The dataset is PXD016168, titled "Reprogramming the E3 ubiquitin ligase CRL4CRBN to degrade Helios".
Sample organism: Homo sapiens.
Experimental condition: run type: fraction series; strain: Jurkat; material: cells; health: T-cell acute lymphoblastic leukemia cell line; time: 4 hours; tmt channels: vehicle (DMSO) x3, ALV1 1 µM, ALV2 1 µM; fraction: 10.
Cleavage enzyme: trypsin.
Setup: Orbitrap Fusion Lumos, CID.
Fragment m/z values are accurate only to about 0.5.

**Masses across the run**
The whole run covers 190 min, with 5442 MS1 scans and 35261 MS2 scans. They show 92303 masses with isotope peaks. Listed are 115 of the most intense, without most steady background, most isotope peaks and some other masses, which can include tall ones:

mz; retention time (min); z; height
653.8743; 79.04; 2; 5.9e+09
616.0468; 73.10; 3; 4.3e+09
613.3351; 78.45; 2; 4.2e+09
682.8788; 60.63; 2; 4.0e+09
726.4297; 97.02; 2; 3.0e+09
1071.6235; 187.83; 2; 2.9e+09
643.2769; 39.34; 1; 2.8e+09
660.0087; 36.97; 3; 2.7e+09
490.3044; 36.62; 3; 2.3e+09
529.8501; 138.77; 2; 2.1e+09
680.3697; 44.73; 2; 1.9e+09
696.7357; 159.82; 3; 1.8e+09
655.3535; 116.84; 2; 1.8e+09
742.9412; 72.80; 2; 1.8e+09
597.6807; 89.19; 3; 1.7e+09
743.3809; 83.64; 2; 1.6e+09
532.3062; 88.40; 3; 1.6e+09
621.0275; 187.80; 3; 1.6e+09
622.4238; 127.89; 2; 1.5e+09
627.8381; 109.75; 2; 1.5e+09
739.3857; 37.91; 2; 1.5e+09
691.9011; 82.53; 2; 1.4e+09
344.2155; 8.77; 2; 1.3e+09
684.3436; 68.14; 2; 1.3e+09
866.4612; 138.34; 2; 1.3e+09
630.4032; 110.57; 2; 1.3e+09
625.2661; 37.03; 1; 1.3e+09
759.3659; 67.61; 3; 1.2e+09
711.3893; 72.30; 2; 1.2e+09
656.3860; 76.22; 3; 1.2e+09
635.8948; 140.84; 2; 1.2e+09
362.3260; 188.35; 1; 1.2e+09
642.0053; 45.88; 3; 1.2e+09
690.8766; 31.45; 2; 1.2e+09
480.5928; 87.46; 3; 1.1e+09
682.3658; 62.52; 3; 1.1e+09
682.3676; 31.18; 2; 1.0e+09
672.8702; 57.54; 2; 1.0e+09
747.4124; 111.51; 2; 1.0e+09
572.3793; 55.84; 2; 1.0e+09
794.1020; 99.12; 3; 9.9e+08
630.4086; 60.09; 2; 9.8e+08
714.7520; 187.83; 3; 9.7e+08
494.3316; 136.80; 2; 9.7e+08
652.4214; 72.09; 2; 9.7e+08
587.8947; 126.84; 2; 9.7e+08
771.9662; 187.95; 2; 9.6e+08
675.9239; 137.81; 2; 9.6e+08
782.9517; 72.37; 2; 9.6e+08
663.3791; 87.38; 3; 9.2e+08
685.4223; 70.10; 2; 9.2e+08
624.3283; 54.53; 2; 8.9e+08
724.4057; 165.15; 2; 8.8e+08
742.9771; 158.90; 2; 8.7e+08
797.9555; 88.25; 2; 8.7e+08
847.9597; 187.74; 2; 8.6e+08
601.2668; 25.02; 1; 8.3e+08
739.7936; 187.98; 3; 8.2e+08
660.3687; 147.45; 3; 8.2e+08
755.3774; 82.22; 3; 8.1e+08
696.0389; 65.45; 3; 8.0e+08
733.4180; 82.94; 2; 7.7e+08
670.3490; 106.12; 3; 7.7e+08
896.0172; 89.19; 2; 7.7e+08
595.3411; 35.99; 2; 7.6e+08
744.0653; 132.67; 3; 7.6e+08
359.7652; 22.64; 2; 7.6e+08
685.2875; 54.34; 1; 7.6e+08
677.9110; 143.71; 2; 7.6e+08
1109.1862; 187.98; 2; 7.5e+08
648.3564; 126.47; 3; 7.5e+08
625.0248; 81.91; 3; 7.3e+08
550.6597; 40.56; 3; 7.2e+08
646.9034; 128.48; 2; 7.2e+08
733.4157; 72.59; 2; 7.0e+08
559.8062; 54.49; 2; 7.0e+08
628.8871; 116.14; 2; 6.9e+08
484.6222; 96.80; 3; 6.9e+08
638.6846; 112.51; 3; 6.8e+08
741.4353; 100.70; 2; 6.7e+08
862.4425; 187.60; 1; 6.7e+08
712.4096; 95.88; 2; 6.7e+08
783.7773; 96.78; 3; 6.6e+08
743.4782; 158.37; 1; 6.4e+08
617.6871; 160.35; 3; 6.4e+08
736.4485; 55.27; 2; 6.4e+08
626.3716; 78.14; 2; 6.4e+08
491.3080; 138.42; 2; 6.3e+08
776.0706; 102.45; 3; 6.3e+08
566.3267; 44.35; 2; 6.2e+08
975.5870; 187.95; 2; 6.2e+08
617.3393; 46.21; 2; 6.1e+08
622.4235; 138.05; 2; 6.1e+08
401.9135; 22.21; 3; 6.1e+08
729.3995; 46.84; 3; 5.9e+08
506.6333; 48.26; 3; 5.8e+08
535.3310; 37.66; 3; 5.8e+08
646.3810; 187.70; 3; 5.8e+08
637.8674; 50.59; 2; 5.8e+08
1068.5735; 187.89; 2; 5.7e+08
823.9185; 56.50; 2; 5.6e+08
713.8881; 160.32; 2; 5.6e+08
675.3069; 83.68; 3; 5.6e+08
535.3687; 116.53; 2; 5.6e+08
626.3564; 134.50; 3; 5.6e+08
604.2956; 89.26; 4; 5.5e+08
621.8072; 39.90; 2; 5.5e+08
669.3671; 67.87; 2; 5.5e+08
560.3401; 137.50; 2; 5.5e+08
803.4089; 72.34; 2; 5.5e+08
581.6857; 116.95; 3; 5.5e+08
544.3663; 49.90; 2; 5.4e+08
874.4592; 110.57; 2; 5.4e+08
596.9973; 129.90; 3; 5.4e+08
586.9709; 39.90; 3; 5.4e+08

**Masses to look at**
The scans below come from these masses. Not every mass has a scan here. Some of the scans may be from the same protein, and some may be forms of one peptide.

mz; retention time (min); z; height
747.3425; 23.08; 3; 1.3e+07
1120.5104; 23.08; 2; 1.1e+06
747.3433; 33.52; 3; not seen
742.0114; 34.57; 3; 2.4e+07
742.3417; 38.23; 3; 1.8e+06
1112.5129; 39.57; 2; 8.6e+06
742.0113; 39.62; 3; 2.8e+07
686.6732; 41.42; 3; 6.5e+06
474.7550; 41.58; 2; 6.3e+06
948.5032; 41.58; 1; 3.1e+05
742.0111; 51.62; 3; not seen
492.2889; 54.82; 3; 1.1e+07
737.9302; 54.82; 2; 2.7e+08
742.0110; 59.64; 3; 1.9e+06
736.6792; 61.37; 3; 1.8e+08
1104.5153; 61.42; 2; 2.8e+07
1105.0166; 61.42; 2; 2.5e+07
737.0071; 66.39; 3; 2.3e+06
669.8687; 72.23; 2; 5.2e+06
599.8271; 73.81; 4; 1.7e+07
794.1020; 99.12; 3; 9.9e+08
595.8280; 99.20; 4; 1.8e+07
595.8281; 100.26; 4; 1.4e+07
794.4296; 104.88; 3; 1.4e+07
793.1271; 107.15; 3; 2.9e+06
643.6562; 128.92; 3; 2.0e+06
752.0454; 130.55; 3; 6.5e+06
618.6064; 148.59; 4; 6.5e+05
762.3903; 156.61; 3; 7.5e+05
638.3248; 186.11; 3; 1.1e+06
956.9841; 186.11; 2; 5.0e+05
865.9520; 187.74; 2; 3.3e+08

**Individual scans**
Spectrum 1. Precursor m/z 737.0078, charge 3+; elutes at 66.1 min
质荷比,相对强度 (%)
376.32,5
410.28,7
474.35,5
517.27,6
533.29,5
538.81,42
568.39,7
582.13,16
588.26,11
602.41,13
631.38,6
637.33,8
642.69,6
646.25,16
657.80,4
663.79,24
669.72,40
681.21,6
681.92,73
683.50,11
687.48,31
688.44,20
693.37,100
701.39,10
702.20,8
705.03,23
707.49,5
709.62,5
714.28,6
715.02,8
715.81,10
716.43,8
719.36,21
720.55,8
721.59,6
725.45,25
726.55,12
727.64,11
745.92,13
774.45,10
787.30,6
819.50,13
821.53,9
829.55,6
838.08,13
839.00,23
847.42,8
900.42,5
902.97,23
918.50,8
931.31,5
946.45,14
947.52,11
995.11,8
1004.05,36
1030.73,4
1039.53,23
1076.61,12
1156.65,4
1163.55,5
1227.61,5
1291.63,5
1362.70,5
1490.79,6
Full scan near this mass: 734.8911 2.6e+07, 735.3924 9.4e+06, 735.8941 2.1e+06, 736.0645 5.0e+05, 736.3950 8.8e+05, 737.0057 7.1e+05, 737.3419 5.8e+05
Putative IDs: {"(tmt)-MQAQMQQ(deam)SQAQGEQSDAL": 0.80, "(tmt)-MQAQMQ(deam)QSQAQGEQSDAL": 0.10}
These differ only in where the modification sits.
Source protein: Septin-1 (SEPTIN1, Q8WYJ6)
Fragment matches, assuming the first: 533.29 y5; 719.36 y7; 847.42 y8; 918.50 y9; 819.50 b5; 1076.61 b7; 538.81 b7^2+; 1163.55 b8; 1291.63 b9; 646.25 b9^2+; 1362.70 b10; 681.92 b10^2+; 1490.79 b11; 745.92 b11^2+; 774.45 b12^2+; 839.00 b13^2+; 902.97 b14^2+; 946.45 b15^2+; 1004.05 b16^2+; 1039.53 b17^2+; 701.39 y7-18; 900.42 y9-18; 637.33 b9-18^2+; 995.11 b16-18^2+; 720.55 y7 isotope

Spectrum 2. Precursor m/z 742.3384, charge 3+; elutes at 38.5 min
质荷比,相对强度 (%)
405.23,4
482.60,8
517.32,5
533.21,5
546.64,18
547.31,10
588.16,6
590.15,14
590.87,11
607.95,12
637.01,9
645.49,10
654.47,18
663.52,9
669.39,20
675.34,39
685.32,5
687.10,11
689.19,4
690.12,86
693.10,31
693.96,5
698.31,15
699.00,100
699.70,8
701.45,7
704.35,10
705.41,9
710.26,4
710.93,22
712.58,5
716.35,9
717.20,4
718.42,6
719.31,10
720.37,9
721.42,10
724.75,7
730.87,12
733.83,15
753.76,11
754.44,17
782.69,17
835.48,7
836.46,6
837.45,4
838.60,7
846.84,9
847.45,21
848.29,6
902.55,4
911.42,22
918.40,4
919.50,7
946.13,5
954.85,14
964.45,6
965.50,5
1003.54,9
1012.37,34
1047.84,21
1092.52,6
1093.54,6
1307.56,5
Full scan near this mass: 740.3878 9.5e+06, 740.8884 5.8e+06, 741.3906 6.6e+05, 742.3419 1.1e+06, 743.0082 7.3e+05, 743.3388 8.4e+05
Putative IDs: {"(tmt)-M(ox)QAQMQ(deam)QSQAQGEQSDAL": 0.30, "(tmt)-M(ox)QAQ(deam)MQQSQAQGEQSDAL": 0.30, "(tmt)-M(ox)Q(deam)AQMQQSQAQGEQSDAL": 0.25, "none of these": 0.15}
These differ only in where the modification sits.
Source protein: Septin-1 (SEPTIN1, Q8WYJ6)
Fragment matches, assuming the first: 405.23 y4; 533.21 y5; 719.31 y7; 847.45 y8; 918.40 y9; 704.35 b4; 835.48 b5; 964.45 b6; 1092.52 b7; 1307.56 b9; 654.47 b9^2+; 690.12 b10^2+; 753.76 b11^2+; 782.69 b12^2+; 846.84 b13^2+; 954.85 b15^2+; 1012.37 b16^2+; 1047.84 b17^2+; 701.45 y7-18; 645.49 b9-18^2+; 848.29 y8 isotope

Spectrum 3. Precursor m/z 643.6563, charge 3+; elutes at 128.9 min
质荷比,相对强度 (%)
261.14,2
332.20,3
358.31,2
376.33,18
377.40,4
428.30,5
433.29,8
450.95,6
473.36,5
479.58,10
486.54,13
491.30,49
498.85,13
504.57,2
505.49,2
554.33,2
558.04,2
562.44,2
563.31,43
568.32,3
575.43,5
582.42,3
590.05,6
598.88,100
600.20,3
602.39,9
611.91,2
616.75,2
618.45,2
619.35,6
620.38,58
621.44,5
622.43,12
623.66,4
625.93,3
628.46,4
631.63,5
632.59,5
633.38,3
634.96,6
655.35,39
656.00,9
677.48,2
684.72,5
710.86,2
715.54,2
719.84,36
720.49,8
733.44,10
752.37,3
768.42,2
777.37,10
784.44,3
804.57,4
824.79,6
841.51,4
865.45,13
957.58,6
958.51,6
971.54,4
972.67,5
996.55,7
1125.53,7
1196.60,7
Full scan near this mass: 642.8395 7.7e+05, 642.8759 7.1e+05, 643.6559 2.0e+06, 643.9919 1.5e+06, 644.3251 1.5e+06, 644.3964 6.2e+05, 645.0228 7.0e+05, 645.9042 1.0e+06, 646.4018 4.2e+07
Putative IDs: {"(tmt)-QM(ox)SC(cam)LMEALEDK(tmt)": 0.99}
Source protein: Golgi apparatus protein 1 (GLG1, Q92896)
Fragment matches: 376.33 y1; 491.30 y2; 620.38 y3; 733.44 y4; 804.57 y5; 752.37 b4; 865.45 b5; 996.55 b6; 498.85 b6^2+; 1125.53 b7; 563.31 b7^2+; 1196.60 b8; 598.88 b8^2+; 655.35 b9^2+; 719.84 b10^2+; 473.36 y2-18; 602.39 y3-18; 715.54 y4-18; 554.33 b7-18^2+; 768.42 b11-18^2+; 777.37 b11^2+ or y11-18^2+; 377.40 y1 isotope; 621.44 y3 isotope

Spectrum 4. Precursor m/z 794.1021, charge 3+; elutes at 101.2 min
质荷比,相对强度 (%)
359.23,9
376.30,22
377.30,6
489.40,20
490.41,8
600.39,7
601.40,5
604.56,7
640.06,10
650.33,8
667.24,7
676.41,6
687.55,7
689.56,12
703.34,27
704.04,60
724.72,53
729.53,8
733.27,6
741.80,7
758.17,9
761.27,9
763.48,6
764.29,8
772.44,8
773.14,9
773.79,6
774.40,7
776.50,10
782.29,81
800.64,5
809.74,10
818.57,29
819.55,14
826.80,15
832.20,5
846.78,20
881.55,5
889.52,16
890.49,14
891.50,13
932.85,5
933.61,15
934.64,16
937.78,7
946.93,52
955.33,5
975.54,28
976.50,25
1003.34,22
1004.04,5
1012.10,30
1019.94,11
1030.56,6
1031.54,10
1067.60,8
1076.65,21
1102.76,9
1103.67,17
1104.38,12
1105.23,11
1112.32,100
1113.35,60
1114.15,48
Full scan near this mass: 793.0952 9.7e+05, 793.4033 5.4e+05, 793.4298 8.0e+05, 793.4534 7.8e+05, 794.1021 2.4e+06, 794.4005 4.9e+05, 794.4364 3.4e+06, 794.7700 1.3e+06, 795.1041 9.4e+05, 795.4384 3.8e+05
Putative IDs: {"(tmt)-ELQEMDK(tmt)DDESLIK(tmt)": 0.99}
Source protein: Rho GDP-dissociation inhibitor 2 (ARHGDIB, P52566)
Fragment matches: 376.30 y1; 489.40 y2; 689.56 y4; 818.57 y5; 933.61 y6; 703.34 y8^2+; 761.27 y9^2+; 826.80 y10^2+; 955.33 y12^2+; 359.23 b1; 600.39 b3; 729.53 b4; 975.54 b6; 724.72 b8^2+; 782.29 b9^2+; 846.78 b10^2+; 946.93 b12^2+; 800.64 y5-18; 1030.56 y7-18; 1031.54 y7-17; 773.14 b9-18^2+; 377.30 y1 isotope; 490.41 y2 isotope; 819.55 y5 isotope

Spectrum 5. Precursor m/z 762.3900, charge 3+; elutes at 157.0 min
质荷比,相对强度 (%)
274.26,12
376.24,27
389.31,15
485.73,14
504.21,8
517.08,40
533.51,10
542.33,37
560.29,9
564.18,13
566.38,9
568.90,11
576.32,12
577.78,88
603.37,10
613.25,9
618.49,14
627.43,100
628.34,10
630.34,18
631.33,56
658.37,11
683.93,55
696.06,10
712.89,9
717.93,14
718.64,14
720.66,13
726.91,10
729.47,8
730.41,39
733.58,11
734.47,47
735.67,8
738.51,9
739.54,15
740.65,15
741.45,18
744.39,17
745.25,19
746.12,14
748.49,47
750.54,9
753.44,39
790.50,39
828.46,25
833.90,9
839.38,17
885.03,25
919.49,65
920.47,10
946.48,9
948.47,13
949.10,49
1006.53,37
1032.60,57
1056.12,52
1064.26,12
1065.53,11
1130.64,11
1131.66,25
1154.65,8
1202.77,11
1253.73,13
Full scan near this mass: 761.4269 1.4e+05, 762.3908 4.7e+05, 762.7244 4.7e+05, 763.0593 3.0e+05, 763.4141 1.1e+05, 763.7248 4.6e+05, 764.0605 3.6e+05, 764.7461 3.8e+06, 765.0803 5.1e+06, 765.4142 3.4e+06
Putative IDs: {"(tmt)-HTWSN(deam)NLAVLEC(cam)LQDVR": 0.70, "(tmt)-HTWSNN(deam)LAVLEC(cam)LQDVR": 0.25}
These differ only in where the modification sits.
Source protein: Golgi apparatus protein 1 (GLG1, Q92896)
Fragment matches, assuming the first: 274.26 y2; 389.31 y3; 630.34 y5; 790.50 y6; 919.49 y7; 1032.60 y8; 517.08 y8^2+; 1131.66 y9; 566.38 y9^2+; 1202.77 y10; 658.37 y11^2+; 741.45 b4; 485.73 b6^2+; 542.33 b7^2+; 1154.65 b8; 577.78 b8^2+; 1253.73 b9; 627.43 b9^2+; 683.93 b10^2+; 748.49 b11^2+; 885.03 b13^2+; 949.10 b14^2+; 1006.53 b15^2+; 1056.12 b16^2+; 1065.53 b7-18; 568.90 b8-18^2+; 618.49 b9-18^2+; 739.54 b11-18^2+; 828.46 b12^2+ or a5; 920.47 y7 isotope

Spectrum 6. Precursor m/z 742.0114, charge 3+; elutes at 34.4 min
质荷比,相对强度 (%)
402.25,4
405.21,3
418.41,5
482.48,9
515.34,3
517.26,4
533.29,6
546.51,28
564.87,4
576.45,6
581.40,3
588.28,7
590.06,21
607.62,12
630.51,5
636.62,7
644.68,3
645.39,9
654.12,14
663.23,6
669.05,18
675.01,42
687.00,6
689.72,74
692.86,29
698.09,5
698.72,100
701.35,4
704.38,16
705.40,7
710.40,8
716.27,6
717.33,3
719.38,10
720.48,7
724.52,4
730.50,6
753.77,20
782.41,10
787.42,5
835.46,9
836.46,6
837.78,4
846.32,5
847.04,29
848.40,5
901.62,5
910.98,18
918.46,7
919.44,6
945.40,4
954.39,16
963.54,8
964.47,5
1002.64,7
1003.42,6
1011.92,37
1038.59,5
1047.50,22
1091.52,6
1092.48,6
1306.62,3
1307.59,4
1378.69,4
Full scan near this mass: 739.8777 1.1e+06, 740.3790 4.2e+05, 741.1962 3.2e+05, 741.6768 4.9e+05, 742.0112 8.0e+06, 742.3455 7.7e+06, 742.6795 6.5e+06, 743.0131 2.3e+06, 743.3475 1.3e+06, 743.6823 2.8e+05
Putative IDs: {"(tmt)-M(ox)QAQMQQSQAQGEQSDAL": 0.90}
Source protein: Septin-1 (SEPTIN1, Q8WYJ6)
Fragment matches: 405.21 y4; 533.29 y5; 719.38 y7; 918.46 y9; 576.45 b3; 704.38 b4; 835.46 b5; 963.54 b6; 482.48 b6^2+; 1091.52 b7; 546.51 b7^2+; 590.06 b8^2+; 1306.62 b9; 654.12 b9^2+; 689.72 b10^2+; 753.77 b11^2+; 954.39 b15^2+; 1011.92 b16^2+; 515.34 y5-18; 701.35 y7-18; 705.40 b4 isotope; 836.46 b5 isotope; 964.47 b6 isotope

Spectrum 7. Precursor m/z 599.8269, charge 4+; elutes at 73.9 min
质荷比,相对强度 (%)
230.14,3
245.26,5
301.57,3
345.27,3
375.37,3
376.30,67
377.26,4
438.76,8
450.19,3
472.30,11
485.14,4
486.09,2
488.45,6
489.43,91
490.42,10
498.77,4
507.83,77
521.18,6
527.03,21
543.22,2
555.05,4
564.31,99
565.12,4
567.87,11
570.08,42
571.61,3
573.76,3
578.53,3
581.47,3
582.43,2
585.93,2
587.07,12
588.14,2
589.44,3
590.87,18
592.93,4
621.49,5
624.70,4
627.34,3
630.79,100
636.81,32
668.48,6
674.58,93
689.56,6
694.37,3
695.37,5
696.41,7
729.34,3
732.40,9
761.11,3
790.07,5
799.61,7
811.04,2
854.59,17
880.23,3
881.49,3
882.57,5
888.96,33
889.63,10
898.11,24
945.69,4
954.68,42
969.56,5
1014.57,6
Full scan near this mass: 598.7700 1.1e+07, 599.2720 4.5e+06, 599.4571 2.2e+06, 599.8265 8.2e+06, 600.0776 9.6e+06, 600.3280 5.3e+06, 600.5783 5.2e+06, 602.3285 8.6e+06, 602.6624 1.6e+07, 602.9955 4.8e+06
Relative to scan 4, this peptide measures about 15.99 Da heavier. Recurring here: scan 4's b4, y1, y2, y4 and y9^2+. Shifted by that mass, divided by the ion's charge: scan 4's b8^2+ to 732.40, b9^2+ to 790.07, b10^2+ to 854.59, b12^2+ to 954.68.
Putative IDs: {"(tmt)-ELQEM(ox)DK(tmt)DDESLIK(tmt)": 0.99}
Source protein: Rho GDP-dissociation inhibitor 2 (ARHGDIB, P52566)
Fragment matches: 376.30 y1; 489.43 y2; 689.56 y4; 761.11 y9^2+; 507.83 y9^3+; 472.30 b2; 729.34 b4; 732.40 b8^2+; 790.07 b9^2+; 854.59 b10^2+; 898.11 b11^2+; 954.68 b12^2+; 888.96 b11-18^2+; 377.26 y1 isotope; 490.42 y2 isotope

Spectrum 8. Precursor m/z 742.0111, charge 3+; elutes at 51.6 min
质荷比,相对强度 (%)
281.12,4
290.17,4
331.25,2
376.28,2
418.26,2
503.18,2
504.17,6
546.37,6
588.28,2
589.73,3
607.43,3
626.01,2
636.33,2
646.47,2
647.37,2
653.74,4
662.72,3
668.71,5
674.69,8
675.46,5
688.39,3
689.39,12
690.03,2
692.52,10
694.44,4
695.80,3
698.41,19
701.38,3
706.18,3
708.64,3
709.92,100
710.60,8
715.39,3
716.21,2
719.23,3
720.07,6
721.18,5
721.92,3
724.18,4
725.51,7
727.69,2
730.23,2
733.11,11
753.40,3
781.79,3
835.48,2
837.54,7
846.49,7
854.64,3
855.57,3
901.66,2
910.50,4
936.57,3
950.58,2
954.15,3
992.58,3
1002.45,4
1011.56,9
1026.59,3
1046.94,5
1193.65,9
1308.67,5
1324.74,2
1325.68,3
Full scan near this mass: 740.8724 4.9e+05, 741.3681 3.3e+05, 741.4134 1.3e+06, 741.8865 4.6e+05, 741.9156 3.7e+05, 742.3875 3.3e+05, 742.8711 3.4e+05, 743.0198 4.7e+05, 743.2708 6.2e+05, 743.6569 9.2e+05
The same precursor as scan 6, but 17 min later. A modification may sit on another residue here, which would move the fragments between the two sites. Recurring here: scan 6's b5, b10^2+, b11^2+, b16^2+ and y7.
Putative IDs: {"(tmt)-MQAQM(ox)QQSQAQGEQSDAL": 0.75, "(tmt)-M(ox)QAQMQQSQAQGEQSDAL": 0.15}
These differ only in where the modification sits.
Source protein: Septin-1 (SEPTIN1, Q8WYJ6)
Fragment matches, assuming the first: 719.23 y7; 688.39 b4; 835.48 b5; 689.39 b10^2+; 753.40 b11^2+; 1011.56 b16^2+; 701.38 y7-18

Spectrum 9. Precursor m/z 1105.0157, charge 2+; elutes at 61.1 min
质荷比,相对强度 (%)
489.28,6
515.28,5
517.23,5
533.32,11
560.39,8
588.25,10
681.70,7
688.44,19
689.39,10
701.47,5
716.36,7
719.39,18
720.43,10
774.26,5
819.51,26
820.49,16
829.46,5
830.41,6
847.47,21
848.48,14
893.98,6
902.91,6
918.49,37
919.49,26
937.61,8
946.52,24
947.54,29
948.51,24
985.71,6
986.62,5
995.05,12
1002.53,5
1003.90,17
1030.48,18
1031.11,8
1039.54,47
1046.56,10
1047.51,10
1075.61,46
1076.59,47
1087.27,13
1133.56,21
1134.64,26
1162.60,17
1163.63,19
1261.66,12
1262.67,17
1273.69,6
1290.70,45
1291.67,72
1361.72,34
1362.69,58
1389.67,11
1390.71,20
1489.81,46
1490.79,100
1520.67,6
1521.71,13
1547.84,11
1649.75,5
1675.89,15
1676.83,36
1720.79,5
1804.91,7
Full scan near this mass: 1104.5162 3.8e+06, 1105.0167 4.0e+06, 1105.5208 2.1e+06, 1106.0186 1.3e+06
Putative IDs: {"(tmt)-MQAQMQQSQ(deam)AQGEQSDAL": 0.35, "(tmt)-MQAQMQQ(deam)SQAQGEQSDAL": 0.25, "(tmt)-MQAQMQ(deam)QSQAQGEQSDAL": 0.15, "(tmt)-MQAQMQQSQAQ(deam)GEQSDAL": 0.05, "none of these": 0.20}
Source protein: Septin-1 (SEPTIN1, Q8WYJ6)
Fragment matches, assuming the first: 533.32 y5; 719.39 y7; 847.47 y8; 918.49 y9; 1047.51 y10; 1262.67 y12; 1390.71 y13; 1521.71 y14; 1649.75 y15; 1720.79 y16; 489.28 b2; 560.39 b3; 688.44 b4; 819.51 b5; 947.54 b6; 1075.61 b7; 1162.60 b8; 1291.67 b9; 1362.69 b10; 1490.79 b11; 1547.84 b12; 1676.83 b13; 1804.91 b14; 515.28 y5-18; 701.47 y7-18; 829.46 y8-18; 830.41 y8-17; 1030.48 y10-17; 1273.69 b9-18; 1134.64 y11 or a8; 689.39 b4 isotope; 720.43 y7 isotope; 820.49 b5 isotope; 848.48 y8 isotope; 919.49 y9 isotope

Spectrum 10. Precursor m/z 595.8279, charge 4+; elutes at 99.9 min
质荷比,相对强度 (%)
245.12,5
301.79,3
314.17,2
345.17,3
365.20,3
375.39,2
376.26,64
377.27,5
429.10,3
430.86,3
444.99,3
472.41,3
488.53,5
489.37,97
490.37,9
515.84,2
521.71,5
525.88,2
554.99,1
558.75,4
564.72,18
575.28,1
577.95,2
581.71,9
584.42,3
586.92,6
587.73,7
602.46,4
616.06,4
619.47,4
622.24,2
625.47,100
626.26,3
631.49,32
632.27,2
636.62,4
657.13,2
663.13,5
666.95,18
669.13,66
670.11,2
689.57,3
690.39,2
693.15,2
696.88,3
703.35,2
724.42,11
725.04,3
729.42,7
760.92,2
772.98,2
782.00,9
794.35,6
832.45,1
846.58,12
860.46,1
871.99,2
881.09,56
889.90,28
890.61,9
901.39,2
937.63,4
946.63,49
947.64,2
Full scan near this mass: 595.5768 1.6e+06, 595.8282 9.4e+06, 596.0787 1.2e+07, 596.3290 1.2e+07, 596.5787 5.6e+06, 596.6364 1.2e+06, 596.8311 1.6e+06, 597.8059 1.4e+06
Same neutral mass as scan 4, in a different charge state. The peaks in common include scan 4's b4, b8^2+, b9^2+, b10^2+, b12^2+, y1, y2 and y4.
Putative IDs: {"(tmt)-ELQEMDK(tmt)DDESLIK(tmt)": 0.99}
Source protein: Rho GDP-dissociation inhibitor 2 (ARHGDIB, P52566)
Fragment matches: 376.26 y1; 489.37 y2; 602.46 y3; 689.57 y4; 729.42 b4; 666.95 b7^2+; 724.42 b8^2+; 782.00 b9^2+; 846.58 b10^2+; 889.90 b11^2+; 946.63 b12^2+; 584.42 y3-18; 881.09 b11-18^2+; 377.27 y1 isotope; 490.37 y2 isotope; 690.39 y4 isotope

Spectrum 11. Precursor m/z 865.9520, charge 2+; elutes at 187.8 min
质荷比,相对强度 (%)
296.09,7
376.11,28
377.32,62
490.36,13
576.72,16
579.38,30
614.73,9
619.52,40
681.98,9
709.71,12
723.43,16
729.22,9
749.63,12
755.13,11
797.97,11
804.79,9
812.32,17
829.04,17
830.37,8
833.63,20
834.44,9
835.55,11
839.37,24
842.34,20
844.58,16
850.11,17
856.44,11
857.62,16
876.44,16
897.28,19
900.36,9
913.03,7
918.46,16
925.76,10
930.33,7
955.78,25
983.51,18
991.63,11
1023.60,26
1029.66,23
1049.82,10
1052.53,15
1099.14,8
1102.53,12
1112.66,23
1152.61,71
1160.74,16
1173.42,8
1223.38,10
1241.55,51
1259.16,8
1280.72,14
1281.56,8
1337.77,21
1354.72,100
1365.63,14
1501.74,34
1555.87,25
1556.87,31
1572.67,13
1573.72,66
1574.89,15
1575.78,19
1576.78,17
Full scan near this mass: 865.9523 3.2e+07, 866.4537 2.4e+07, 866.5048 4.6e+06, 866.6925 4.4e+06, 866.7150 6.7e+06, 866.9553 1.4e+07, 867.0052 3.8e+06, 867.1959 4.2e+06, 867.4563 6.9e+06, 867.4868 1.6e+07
Putative IDs: {"(tmt)-FIEEQFEQYLR": 0.99}
Source protein: Septin-1 (SEPTIN1, Q8WYJ6)
Fragment matches: 579.38 y4; 983.51 y7; 1112.66 y8; 1241.55 y9; 1354.72 y10; 377.32 b1; 490.36 b2; 619.52 b3; 876.44 b5; 1023.60 b6; 1152.61 b7; 1280.72 b8; 1556.87 b10; 1281.56 b8 isotope

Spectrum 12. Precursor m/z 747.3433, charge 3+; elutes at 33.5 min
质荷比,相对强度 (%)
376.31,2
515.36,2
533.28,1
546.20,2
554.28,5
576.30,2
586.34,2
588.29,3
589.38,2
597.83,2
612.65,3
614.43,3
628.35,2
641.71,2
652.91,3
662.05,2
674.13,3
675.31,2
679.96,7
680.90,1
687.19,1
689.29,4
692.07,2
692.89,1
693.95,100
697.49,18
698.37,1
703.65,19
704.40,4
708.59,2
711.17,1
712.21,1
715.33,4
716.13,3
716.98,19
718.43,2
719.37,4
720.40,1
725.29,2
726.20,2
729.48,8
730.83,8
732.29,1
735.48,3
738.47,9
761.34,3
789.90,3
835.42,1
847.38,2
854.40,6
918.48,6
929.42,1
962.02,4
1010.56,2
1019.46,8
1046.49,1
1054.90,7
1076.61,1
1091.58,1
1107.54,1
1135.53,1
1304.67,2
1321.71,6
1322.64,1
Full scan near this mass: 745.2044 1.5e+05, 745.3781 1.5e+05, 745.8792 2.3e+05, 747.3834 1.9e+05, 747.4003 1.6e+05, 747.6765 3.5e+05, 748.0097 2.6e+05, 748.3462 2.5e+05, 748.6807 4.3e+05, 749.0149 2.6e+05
Against scan 6, the neutral mass is about 16.00 Da heavier. The peaks in common include that scan's y7. Shifted by that mass, divided by the ion's charge: scan 6's b10^2+ to 697.49, b11^2+ to 761.34, b15^2+ to 962.02, b16^2+ to 1019.46.
Putative IDs: {"(tmt)-M(ox)QAQM(ox)QQSQAQGEQSDAL": 0.90}
Source protein: Septin-1 (SEPTIN1, Q8WYJ6)
Fragment matches: 719.37 y7; 847.38 y8; 697.49 b10^2+; 761.34 b11^2+; 789.90 b12^2+; 854.40 b13^2+; 962.02 b15^2+; 1019.46 b16^2+; 1054.90 b17^2+; 1304.67 b9-18; 652.91 b9-18^2+; 720.40 y7 isotope

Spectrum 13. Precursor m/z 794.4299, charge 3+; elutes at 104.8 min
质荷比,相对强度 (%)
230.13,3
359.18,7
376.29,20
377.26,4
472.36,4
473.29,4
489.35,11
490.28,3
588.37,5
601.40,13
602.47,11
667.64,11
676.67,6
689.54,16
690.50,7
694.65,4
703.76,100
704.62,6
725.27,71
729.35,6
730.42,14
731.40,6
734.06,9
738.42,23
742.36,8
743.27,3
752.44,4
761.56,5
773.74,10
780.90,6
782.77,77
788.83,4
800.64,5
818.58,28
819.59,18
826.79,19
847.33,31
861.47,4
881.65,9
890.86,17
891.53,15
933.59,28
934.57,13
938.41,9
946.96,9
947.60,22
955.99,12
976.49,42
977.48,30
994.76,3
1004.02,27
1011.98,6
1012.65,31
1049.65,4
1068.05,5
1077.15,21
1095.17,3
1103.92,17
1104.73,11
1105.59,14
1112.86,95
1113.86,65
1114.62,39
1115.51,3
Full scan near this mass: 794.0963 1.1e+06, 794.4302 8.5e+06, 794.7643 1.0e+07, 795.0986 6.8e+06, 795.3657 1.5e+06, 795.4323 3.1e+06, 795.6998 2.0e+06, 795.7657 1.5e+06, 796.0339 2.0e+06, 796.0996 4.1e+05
Relative to scan 4, this peptide measures about 0.98 Da heavier. Recurring here: that scan's b12^2+, y1, y2, y4, y5, y6, y8^2+ and y10^2+.
Putative IDs: {"(tmt)-ELQ(deam)EMDK(tmt)DDESLIK(tmt)": 0.95}
Source protein: Rho GDP-dissociation inhibitor 2 (ARHGDIB, P52566)
Fragment matches: 376.29 y1; 489.35 y2; 602.47 y3; 689.54 y4; 818.58 y5; 933.59 y6; 703.76 y8^2+; 826.79 y10^2+; 955.99 y12^2+; 1011.98 y13^2+; 359.18 b1; 601.40 b3; 730.42 b4; 861.47 b5; 976.49 b6; 667.64 b7^2+; 725.27 b8^2+; 782.77 b9^2+; 847.33 b10^2+; 946.96 b12^2+; 800.64 y5-18; 881.65 b11-18^2+; 890.86 b11^2+ or y11^2+; 377.26 y1 isotope; 490.28 y2 isotope; 690.50 y4 isotope; 731.40 b4 isotope; 819.59 y5 isotope; 934.57 y6 isotope; 977.48 b6 isotope

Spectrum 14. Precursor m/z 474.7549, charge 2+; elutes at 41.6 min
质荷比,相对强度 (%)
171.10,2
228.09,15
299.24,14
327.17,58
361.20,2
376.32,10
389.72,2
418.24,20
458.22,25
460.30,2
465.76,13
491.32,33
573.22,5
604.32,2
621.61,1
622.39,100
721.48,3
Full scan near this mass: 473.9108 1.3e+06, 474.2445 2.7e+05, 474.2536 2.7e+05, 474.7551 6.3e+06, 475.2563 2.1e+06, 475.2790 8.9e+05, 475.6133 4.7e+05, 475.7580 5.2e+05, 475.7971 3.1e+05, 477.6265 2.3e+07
Putative IDs: {"(ac)-AGGVMDK(tmt)": 0.99}
Source protein: Septin-1 (SEPTIN1, Q8WYJ6)
Fragment matches: 376.32 y1; 491.32 y2; 622.39 y3; 721.48 y4; 389.72 y5^2+; 418.24 y6^2+; 171.10 b2; 228.09 b3; 327.17 b4; 458.22 b5; 573.22 b6; 604.32 y3-18; 299.24 a4; 465.76 prec-18^2+

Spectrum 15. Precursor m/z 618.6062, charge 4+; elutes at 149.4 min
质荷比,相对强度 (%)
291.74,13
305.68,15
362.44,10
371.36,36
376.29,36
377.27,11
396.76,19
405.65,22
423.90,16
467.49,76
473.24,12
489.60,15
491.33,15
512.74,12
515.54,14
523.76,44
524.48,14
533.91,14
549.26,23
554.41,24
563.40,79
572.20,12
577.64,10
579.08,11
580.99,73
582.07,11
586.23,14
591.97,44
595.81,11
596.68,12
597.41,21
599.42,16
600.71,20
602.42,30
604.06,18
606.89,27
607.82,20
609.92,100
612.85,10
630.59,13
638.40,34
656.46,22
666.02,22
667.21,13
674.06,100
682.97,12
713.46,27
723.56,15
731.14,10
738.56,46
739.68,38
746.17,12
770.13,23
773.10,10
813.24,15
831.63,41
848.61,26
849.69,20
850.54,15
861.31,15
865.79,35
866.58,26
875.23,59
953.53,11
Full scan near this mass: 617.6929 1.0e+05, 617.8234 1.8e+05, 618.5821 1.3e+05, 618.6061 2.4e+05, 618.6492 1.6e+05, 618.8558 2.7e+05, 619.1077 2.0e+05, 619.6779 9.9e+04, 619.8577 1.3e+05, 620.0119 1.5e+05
Putative IDs: {"(tmt)-QDHLSWEWNLSIK(tmt)K(tmt)": 0.99}
Source protein: Rho GDP-dissociation inhibitor 2 (ARHGDIB, P52566)
Fragment matches: 376.29 y1; 467.49 y4^2+; 580.99 y6^2+; 674.06 y7^2+; 738.56 y8^2+; 831.63 y9^2+; 875.23 y10^2+; 473.24 b2; 305.68 b3^2+; 723.56 b4; 362.44 b4^2+; 563.40 b7^2+; 656.46 b8^2+; 713.46 b9^2+; 770.13 b10^2+; 377.27 y1 isotope

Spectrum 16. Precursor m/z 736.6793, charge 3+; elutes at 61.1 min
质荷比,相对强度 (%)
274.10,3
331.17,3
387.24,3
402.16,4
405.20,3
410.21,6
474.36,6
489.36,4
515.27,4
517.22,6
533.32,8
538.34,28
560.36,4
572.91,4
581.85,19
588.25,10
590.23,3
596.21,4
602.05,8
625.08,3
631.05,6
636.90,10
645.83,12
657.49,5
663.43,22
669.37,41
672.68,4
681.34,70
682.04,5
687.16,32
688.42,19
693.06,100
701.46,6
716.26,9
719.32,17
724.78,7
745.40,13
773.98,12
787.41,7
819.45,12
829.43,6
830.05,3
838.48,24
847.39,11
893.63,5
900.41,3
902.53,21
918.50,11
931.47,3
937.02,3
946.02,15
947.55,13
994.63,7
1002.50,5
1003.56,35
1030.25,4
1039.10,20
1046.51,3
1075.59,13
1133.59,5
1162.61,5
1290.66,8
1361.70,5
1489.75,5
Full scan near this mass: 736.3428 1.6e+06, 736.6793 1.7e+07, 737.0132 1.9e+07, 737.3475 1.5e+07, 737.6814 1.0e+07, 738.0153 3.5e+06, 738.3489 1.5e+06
Compared with scan 6, this peptide measures about 16.00 Da lighter. The peaks in common include scan 6's y4, y5, y7 and y9. Moved by the same mass: that scan's b3 to 560.36, b4 to 688.42, b5 to 819.45, b6 to 947.55, b7 to 1075.59.
Putative IDs: {"(tmt)-MQAQMQQSQAQGEQSDAL": 0.99}
Source protein: Septin-1 (SEPTIN1, Q8WYJ6)
Fragment matches: 405.20 y4; 533.32 y5; 719.32 y7; 847.39 y8; 918.50 y9; 1046.51 y10; 1133.59 y11; 489.36 b2; 560.36 b3; 688.42 b4; 819.45 b5; 947.55 b6; 1075.59 b7; 538.34 b7^2+; 1162.61 b8; 581.85 b8^2+; 1290.66 b9; 645.83 b9^2+; 1361.70 b10; 681.34 b10^2+; 1489.75 b11; 745.40 b11^2+; 773.98 b12^2+; 838.48 b13^2+; 902.53 b14^2+; 946.02 b15^2+; 1003.56 b16^2+; 1039.10 b17^2+; 387.24 y4-18; 515.27 y5-18; 701.46 y7-18; 900.41 y9-18; 636.90 b9-18^2+; 893.63 b14-18^2+; 937.02 b15-18^2+; 994.63 b16-18^2+

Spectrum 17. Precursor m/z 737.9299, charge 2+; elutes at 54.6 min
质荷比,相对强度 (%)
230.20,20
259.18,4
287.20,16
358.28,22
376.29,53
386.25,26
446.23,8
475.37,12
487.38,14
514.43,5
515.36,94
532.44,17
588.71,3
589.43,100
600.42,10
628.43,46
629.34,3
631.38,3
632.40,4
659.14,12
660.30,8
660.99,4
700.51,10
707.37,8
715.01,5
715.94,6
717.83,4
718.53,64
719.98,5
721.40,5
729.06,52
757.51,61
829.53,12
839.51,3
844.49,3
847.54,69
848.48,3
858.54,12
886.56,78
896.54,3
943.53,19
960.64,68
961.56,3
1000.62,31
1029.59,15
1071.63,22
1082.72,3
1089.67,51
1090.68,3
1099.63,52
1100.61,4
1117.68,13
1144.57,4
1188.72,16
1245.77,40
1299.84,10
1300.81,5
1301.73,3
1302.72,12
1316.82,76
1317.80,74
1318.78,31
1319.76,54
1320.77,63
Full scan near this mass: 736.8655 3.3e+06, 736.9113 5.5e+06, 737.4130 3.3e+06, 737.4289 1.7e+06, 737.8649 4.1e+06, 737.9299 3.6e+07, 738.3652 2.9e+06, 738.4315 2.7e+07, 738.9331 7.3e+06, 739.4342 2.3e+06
Putative IDs: {"(tmt)-GVEIEEGGVK(tmt)": 0.99}
Source protein: Septin-1 (SEPTIN1, Q8WYJ6)
Fragment matches: 376.29 y1; 475.37 y2; 532.44 y3; 589.43 y4; 718.53 y5; 847.54 y6; 960.64 y7; 1089.67 y8; 1188.72 y9; 287.20 b1; 386.25 b2; 515.36 b3; 628.43 b4; 757.51 b5; 886.56 b6; 943.53 b7; 1000.62 b8; 1099.63 b9; 514.43 y3-18; 700.51 y5-18; 829.53 y6-18; 259.18 a1; 487.38 a3; 600.42 a4; 858.54 a6; 358.28 a2 or y1-18; 1071.63 y8-18 or a9; 729.06 prec-18^2+; 629.34 b4 isotope; 848.48 y6 isotope; 961.56 y7 isotope; 1090.68 y8 isotope; 1100.61 b9 isotope

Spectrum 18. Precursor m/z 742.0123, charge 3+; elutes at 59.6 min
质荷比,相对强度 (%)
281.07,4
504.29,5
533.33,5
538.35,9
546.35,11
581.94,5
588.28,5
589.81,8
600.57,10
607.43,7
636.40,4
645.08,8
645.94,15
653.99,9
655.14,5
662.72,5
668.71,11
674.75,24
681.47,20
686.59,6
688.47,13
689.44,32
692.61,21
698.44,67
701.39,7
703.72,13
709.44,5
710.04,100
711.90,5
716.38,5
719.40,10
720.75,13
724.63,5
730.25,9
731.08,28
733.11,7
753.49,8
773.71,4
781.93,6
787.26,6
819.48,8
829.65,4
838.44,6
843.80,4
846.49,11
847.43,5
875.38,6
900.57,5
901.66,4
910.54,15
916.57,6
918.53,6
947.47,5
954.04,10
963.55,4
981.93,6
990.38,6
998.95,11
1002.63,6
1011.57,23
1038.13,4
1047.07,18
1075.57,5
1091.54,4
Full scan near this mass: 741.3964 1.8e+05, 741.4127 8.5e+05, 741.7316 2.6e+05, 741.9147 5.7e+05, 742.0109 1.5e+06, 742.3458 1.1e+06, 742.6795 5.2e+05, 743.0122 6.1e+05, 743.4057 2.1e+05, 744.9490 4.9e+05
The same precursor as scan 6, but 25 min later. A modification may sit on another residue here, which would move the fragments between the two sites. Shared peaks include scan 6's b9^2+, b10^2+, b11^2+, b15^2+, b16^2+, y5, y7 and y9.
Putative IDs: {"(tmt)-MQAQM(ox)QQSQAQGEQSDAL": 0.80, "(tmt)-M(ox)QAQMQQSQAQGEQSDAL": 0.10}
These differ only in where the modification sits.
Source protein: Septin-1 (SEPTIN1, Q8WYJ6)
Fragment matches, assuming the first: 533.33 y5; 719.40 y7; 918.53 y9; 688.47 b4; 963.55 b6; 1091.54 b7; 546.35 b7^2+; 589.81 b8^2+; 653.99 b9^2+; 689.44 b10^2+; 753.49 b11^2+; 781.93 b12^2+; 846.49 b13^2+; 910.54 b14^2+; 954.04 b15^2+; 1011.57 b16^2+; 1047.07 b17^2+; 701.39 y7-18

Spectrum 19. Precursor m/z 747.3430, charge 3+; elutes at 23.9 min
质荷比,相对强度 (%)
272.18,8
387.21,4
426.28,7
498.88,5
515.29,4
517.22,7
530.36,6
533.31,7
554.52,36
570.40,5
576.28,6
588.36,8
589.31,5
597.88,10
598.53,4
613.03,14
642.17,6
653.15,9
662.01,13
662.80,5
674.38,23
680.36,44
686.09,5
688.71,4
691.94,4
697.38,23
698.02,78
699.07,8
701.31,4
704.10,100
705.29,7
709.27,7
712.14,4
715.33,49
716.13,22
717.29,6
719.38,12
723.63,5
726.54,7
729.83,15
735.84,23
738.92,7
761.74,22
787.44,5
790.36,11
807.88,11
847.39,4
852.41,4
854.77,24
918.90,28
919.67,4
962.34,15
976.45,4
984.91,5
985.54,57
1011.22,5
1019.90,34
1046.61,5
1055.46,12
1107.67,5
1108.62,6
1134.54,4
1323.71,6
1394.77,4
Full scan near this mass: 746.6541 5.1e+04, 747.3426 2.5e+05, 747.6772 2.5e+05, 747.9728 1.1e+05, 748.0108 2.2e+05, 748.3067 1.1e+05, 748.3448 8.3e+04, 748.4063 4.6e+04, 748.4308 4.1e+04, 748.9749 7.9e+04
Same precursor as scan 12, but 10 min earlier. The peaks in common include that scan's b10^2+, b11^2+, b12^2+, b13^2+, b16^2+, y7 and y8.
Putative IDs: {"(tmt)-M(ox)QAQM(ox)QQSQAQGEQSDAL": 0.99}
Source protein: Septin-1 (SEPTIN1, Q8WYJ6)
Fragment matches: 533.31 y5; 719.38 y7; 847.39 y8; 576.28 b3; 704.10 b4; 554.52 b7^2+; 597.88 b8^2+; 697.38 b10^2+; 761.74 b11^2+; 790.36 b12^2+; 854.77 b13^2+; 918.90 b14^2+; 1019.90 b16^2+; 1055.46 b17^2+; 387.21 y4-18; 701.31 y7-18; 653.15 b9-18^2+ or b9-17^2+; 662.01 b9^2+ or y6; 962.34 b6-17 or b15^2+; 705.29 b4 isotope

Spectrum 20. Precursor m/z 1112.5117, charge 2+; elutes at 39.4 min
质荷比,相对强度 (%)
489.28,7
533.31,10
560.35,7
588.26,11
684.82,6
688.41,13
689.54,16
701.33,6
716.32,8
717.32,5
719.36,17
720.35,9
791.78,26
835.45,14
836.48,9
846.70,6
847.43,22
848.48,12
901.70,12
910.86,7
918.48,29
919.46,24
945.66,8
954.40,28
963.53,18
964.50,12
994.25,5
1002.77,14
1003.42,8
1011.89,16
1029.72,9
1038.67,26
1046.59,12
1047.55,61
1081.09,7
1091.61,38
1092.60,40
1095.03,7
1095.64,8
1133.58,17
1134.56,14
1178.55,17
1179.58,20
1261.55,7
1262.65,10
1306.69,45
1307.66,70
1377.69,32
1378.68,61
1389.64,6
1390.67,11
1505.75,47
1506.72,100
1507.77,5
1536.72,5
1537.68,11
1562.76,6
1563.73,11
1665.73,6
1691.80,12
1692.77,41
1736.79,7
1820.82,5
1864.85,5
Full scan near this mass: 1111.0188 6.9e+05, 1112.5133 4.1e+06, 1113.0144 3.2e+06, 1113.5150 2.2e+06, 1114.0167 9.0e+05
Same neutral mass as scan 6, at another charge, but 5 min later. A modification may sit on another residue here, which would move the fragments between the two sites. The peaks in common include that scan's b5, b6, b7, b9, y5, y7 and y9.
Putative IDs: {"(tmt)-MQAQM(ox)QQSQAQGEQSDAL": 0.99}
Source protein: Septin-1 (SEPTIN1, Q8WYJ6)
Fragment matches: 533.31 y5; 719.36 y7; 847.43 y8; 918.48 y9; 1046.59 y10; 1133.58 y11; 1261.55 y12; 1389.64 y13; 1536.72 y14; 489.28 b2; 560.35 b3; 688.41 b4; 835.45 b5; 963.53 b6; 1091.61 b7; 1178.55 b8; 1306.69 b9; 1377.69 b10; 1505.75 b11; 1562.76 b12; 1691.80 b13; 701.33 y7-18; 720.35 y7 isotope; 836.48 b5 isotope; 848.48 y8 isotope; 964.50 b6 isotope; 1134.56 y11 isotope

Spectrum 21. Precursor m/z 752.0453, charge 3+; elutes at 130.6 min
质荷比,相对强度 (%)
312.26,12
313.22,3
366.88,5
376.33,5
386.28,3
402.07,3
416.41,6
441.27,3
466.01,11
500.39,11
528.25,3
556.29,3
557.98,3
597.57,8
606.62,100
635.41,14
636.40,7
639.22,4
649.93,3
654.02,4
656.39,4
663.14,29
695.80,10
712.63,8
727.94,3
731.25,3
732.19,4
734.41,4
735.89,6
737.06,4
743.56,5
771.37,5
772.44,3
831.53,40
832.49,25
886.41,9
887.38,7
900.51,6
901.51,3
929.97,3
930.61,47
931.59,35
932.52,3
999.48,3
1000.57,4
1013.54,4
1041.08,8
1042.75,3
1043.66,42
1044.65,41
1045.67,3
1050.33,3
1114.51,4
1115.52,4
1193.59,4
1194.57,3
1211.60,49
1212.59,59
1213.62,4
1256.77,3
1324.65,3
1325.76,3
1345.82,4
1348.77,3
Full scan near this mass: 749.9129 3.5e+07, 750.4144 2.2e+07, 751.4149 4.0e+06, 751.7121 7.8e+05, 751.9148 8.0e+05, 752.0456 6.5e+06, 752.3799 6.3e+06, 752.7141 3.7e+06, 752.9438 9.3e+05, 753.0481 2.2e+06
Putative IDs: {"(tmt)-FEEPVVLPDLDDQTDHR": 0.99}
Source protein: Neurogenic locus notch homolog protein 1 (NOTCH1, P46531)
Fragment matches: 312.26 y2; 528.25 y4; 656.39 y5; 771.37 y6; 386.28 y6^2+; 886.41 y7; 999.48 y8; 500.39 y8^2+; 1114.51 y9; 557.98 y9^2+; 1211.60 y10; 606.62 y10^2+; 1324.65 y11; 663.14 y11^2+; 712.63 y12^2+; 635.41 b3; 831.53 b5; 930.61 b6; 466.01 b6^2+; 1043.66 b7; 1193.59 y10-18; 597.57 y10-18^2+; 636.40 b3 isotope; 832.49 b5 isotope; 931.59 b6 isotope

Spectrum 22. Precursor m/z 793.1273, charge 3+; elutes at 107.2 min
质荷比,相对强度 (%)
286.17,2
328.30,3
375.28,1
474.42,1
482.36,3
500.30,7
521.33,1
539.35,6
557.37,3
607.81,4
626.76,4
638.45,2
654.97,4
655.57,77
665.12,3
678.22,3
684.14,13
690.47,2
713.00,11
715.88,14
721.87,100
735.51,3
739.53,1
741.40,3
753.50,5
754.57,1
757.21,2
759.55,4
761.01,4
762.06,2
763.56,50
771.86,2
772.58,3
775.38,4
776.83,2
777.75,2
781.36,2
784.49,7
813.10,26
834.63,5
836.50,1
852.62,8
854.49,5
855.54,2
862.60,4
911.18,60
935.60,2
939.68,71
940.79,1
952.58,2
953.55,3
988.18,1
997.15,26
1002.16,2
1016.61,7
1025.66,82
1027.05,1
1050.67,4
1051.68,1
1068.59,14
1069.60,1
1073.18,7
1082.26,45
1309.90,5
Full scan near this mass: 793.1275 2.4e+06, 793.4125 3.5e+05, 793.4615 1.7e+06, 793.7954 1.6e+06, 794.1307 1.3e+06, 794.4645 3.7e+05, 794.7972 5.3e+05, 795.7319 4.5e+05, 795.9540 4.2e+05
Putative IDs: {"TLLGDGPVVTDPK(tmt)APNVVVTR": 0.99}
Source protein: Rho GDP-dissociation inhibitor 2 (ARHGDIB, P52566)
Fragment matches: 784.49 y7; 1309.90 y10; 655.57 y10^2+; 713.00 y11^2+; 763.56 y12^2+; 813.10 y13^2+; 862.60 y14^2+; 911.18 y15^2+; 939.68 y16^2+; 997.15 y17^2+; 1025.66 y18^2+; 684.14 y18^3+; 1082.26 y19^2+; 721.87 y19^3+; 328.30 b3; 500.30 b5; 557.37 b6; 753.50 b8; 852.62 b9; 953.55 b10; 1068.59 b11; 1016.61 y18-18^2+; 1073.18 y19-18^2+; 715.88 y19-18^3+; 482.36 b5-18; 539.35 b6-18; 735.51 b8-18; 935.60 b10-18; 1050.67 b11-18; 754.57 b8 isotope; 1051.68 b11-18 isotope; 1069.60 b11 isotope

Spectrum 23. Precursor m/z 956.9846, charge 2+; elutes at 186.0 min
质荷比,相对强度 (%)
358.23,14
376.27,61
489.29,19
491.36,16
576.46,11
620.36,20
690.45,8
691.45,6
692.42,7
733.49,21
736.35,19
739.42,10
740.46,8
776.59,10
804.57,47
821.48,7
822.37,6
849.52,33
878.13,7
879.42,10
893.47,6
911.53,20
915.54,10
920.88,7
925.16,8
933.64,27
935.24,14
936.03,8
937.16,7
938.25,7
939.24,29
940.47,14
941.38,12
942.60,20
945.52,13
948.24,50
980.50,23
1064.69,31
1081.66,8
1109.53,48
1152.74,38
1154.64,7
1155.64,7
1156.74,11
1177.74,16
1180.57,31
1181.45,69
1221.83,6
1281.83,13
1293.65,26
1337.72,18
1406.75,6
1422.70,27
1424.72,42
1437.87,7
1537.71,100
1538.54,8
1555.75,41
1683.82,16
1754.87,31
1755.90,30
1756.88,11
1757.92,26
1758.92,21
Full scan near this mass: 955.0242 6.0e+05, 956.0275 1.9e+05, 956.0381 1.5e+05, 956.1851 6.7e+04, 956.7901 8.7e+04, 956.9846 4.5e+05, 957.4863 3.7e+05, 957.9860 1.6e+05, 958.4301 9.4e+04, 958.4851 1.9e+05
Compared with scan 3, this peptide measures about 15.99 Da lighter. Shared peaks include scan 3's y1, y2, y3, y4 and y5. Shifted by that mass: scan 3's b4 to 736.35, b5 to 849.52, b6 to 980.50, b7 to 1109.53, b8 to 1180.57.
Putative IDs: {"(tmt)-QMSC(cam)LMEALEDK(tmt)": 0.99}
Source protein: Golgi apparatus protein 1 (GLG1, Q92896)
Fragment matches: 376.27 y1; 491.36 y2; 620.36 y3; 733.49 y4; 804.57 y5; 933.64 y6; 1064.69 y7; 1177.74 y8; 1337.72 y9; 1424.72 y10; 1555.75 y11; 358.23 b1; 489.29 b2; 576.46 b3; 736.35 b4; 849.52 b5; 980.50 b6; 1109.53 b7; 1180.57 b8; 1293.65 b9; 1422.70 b10; 1537.71 b11; 915.54 y6-18; 1406.75 y10-18; 821.48 a5; 1081.66 a7; 948.24 prec-18^2+; 1538.54 b11 isotope

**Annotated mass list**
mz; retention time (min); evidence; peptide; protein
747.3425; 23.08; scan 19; (tmt)-M(ox)QAQM(ox)QQSQAQGEQSDAL; SEPTIN1
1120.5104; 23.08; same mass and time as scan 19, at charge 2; (tmt)-M(ox)QAQM(ox)QQSQAQGEQSDAL; SEPTIN1
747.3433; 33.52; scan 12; (tmt)-M(ox)QAQM(ox)QQSQAQGEQSDAL; SEPTIN1
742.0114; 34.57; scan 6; (tmt)-M(ox)QAQMQQSQAQGEQSDAL; SEPTIN1
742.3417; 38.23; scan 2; (tmt)-M(ox)QAQMQ(deam)QSQAQGEQSDAL (site uncertain); SEPTIN1
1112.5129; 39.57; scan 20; (tmt)-MQAQM(ox)QQSQAQGEQSDAL; SEPTIN1
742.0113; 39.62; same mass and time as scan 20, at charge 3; (tmt)-MQAQM(ox)QQSQAQGEQSDAL; SEPTIN1
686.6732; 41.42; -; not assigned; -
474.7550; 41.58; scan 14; (ac)-AGGVMDK(tmt); SEPTIN1
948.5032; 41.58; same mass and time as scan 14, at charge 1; (ac)-AGGVMDK(tmt); SEPTIN1
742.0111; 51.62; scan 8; (tmt)-MQAQM(ox)QQSQAQGEQSDAL (site uncertain); SEPTIN1
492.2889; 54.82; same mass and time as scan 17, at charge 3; (tmt)-GVEIEEGGVK(tmt); SEPTIN1
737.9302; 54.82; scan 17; (tmt)-GVEIEEGGVK(tmt); SEPTIN1
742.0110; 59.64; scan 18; (tmt)-MQAQM(ox)QQSQAQGEQSDAL (site uncertain); SEPTIN1
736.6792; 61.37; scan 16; (tmt)-MQAQMQQSQAQGEQSDAL; SEPTIN1
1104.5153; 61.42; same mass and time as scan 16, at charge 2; (tmt)-MQAQMQQSQAQGEQSDAL; SEPTIN1
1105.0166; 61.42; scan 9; (tmt)-MQAQMQQSQ(deam)AQGEQSDAL (uncertain); SEPTIN1
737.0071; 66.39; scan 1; (tmt)-MQAQMQQ(deam)SQAQGEQSDAL (site uncertain); SEPTIN1
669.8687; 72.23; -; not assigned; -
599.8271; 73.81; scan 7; (tmt)-ELQEM(ox)DK(tmt)DDESLIK(tmt); ARHGDIB
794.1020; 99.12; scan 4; (tmt)-ELQEMDK(tmt)DDESLIK(tmt); ARHGDIB
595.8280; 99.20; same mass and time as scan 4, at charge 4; (tmt)-ELQEMDK(tmt)DDESLIK(tmt); ARHGDIB
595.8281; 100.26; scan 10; (tmt)-ELQEMDK(tmt)DDESLIK(tmt); ARHGDIB
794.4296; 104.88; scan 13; (tmt)-ELQ(deam)EMDK(tmt)DDESLIK(tmt); ARHGDIB
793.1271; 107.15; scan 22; TLLGDGPVVTDPK(tmt)APNVVVTR; ARHGDIB
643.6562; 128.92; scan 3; (tmt)-QM(ox)SC(cam)LMEALEDK(tmt); GLG1
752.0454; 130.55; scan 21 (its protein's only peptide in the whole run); (tmt)-FEEPVVLPDLDDQTDHR; NOTCH1 (rests on one peptide)
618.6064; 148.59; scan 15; (tmt)-QDHLSWEWNLSIK(tmt)K(tmt); ARHGDIB
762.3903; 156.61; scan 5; (tmt)-HTWSN(deam)NLAVLEC(cam)LQDVR (site uncertain); GLG1
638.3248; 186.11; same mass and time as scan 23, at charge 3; (tmt)-QMSC(cam)LMEALEDK(tmt); GLG1
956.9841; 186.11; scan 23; (tmt)-QMSC(cam)LMEALEDK(tmt); GLG1
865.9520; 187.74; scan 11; (tmt)-FIEEQFEQYLR; SEPTIN1

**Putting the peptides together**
- Scans 1, 2, 6, 8, 9, 11, 12, 14, 16, 17, 18, 19 and 20: 4 peptides of Septin-1 (SEPTIN1, Q8WYJ6). These scans cover residues 2-8, 78-87, 114-124 and 355-372 of its 372 residues.
- Scans 3, 5 and 23: 2 peptides of Golgi apparatus protein 1 (GLG1, Q92896). These scans cover residues 129-145 and 1089-1100 of its 1179 residues.
- Scans 4, 7, 10, 13, 15 and 22: 3 peptides of Rho GDP-dissociation inhibitor 2 (ARHGDIB, P52566). These scans cover residues 34-47, 51-71 and 184-197 of its 201 residues.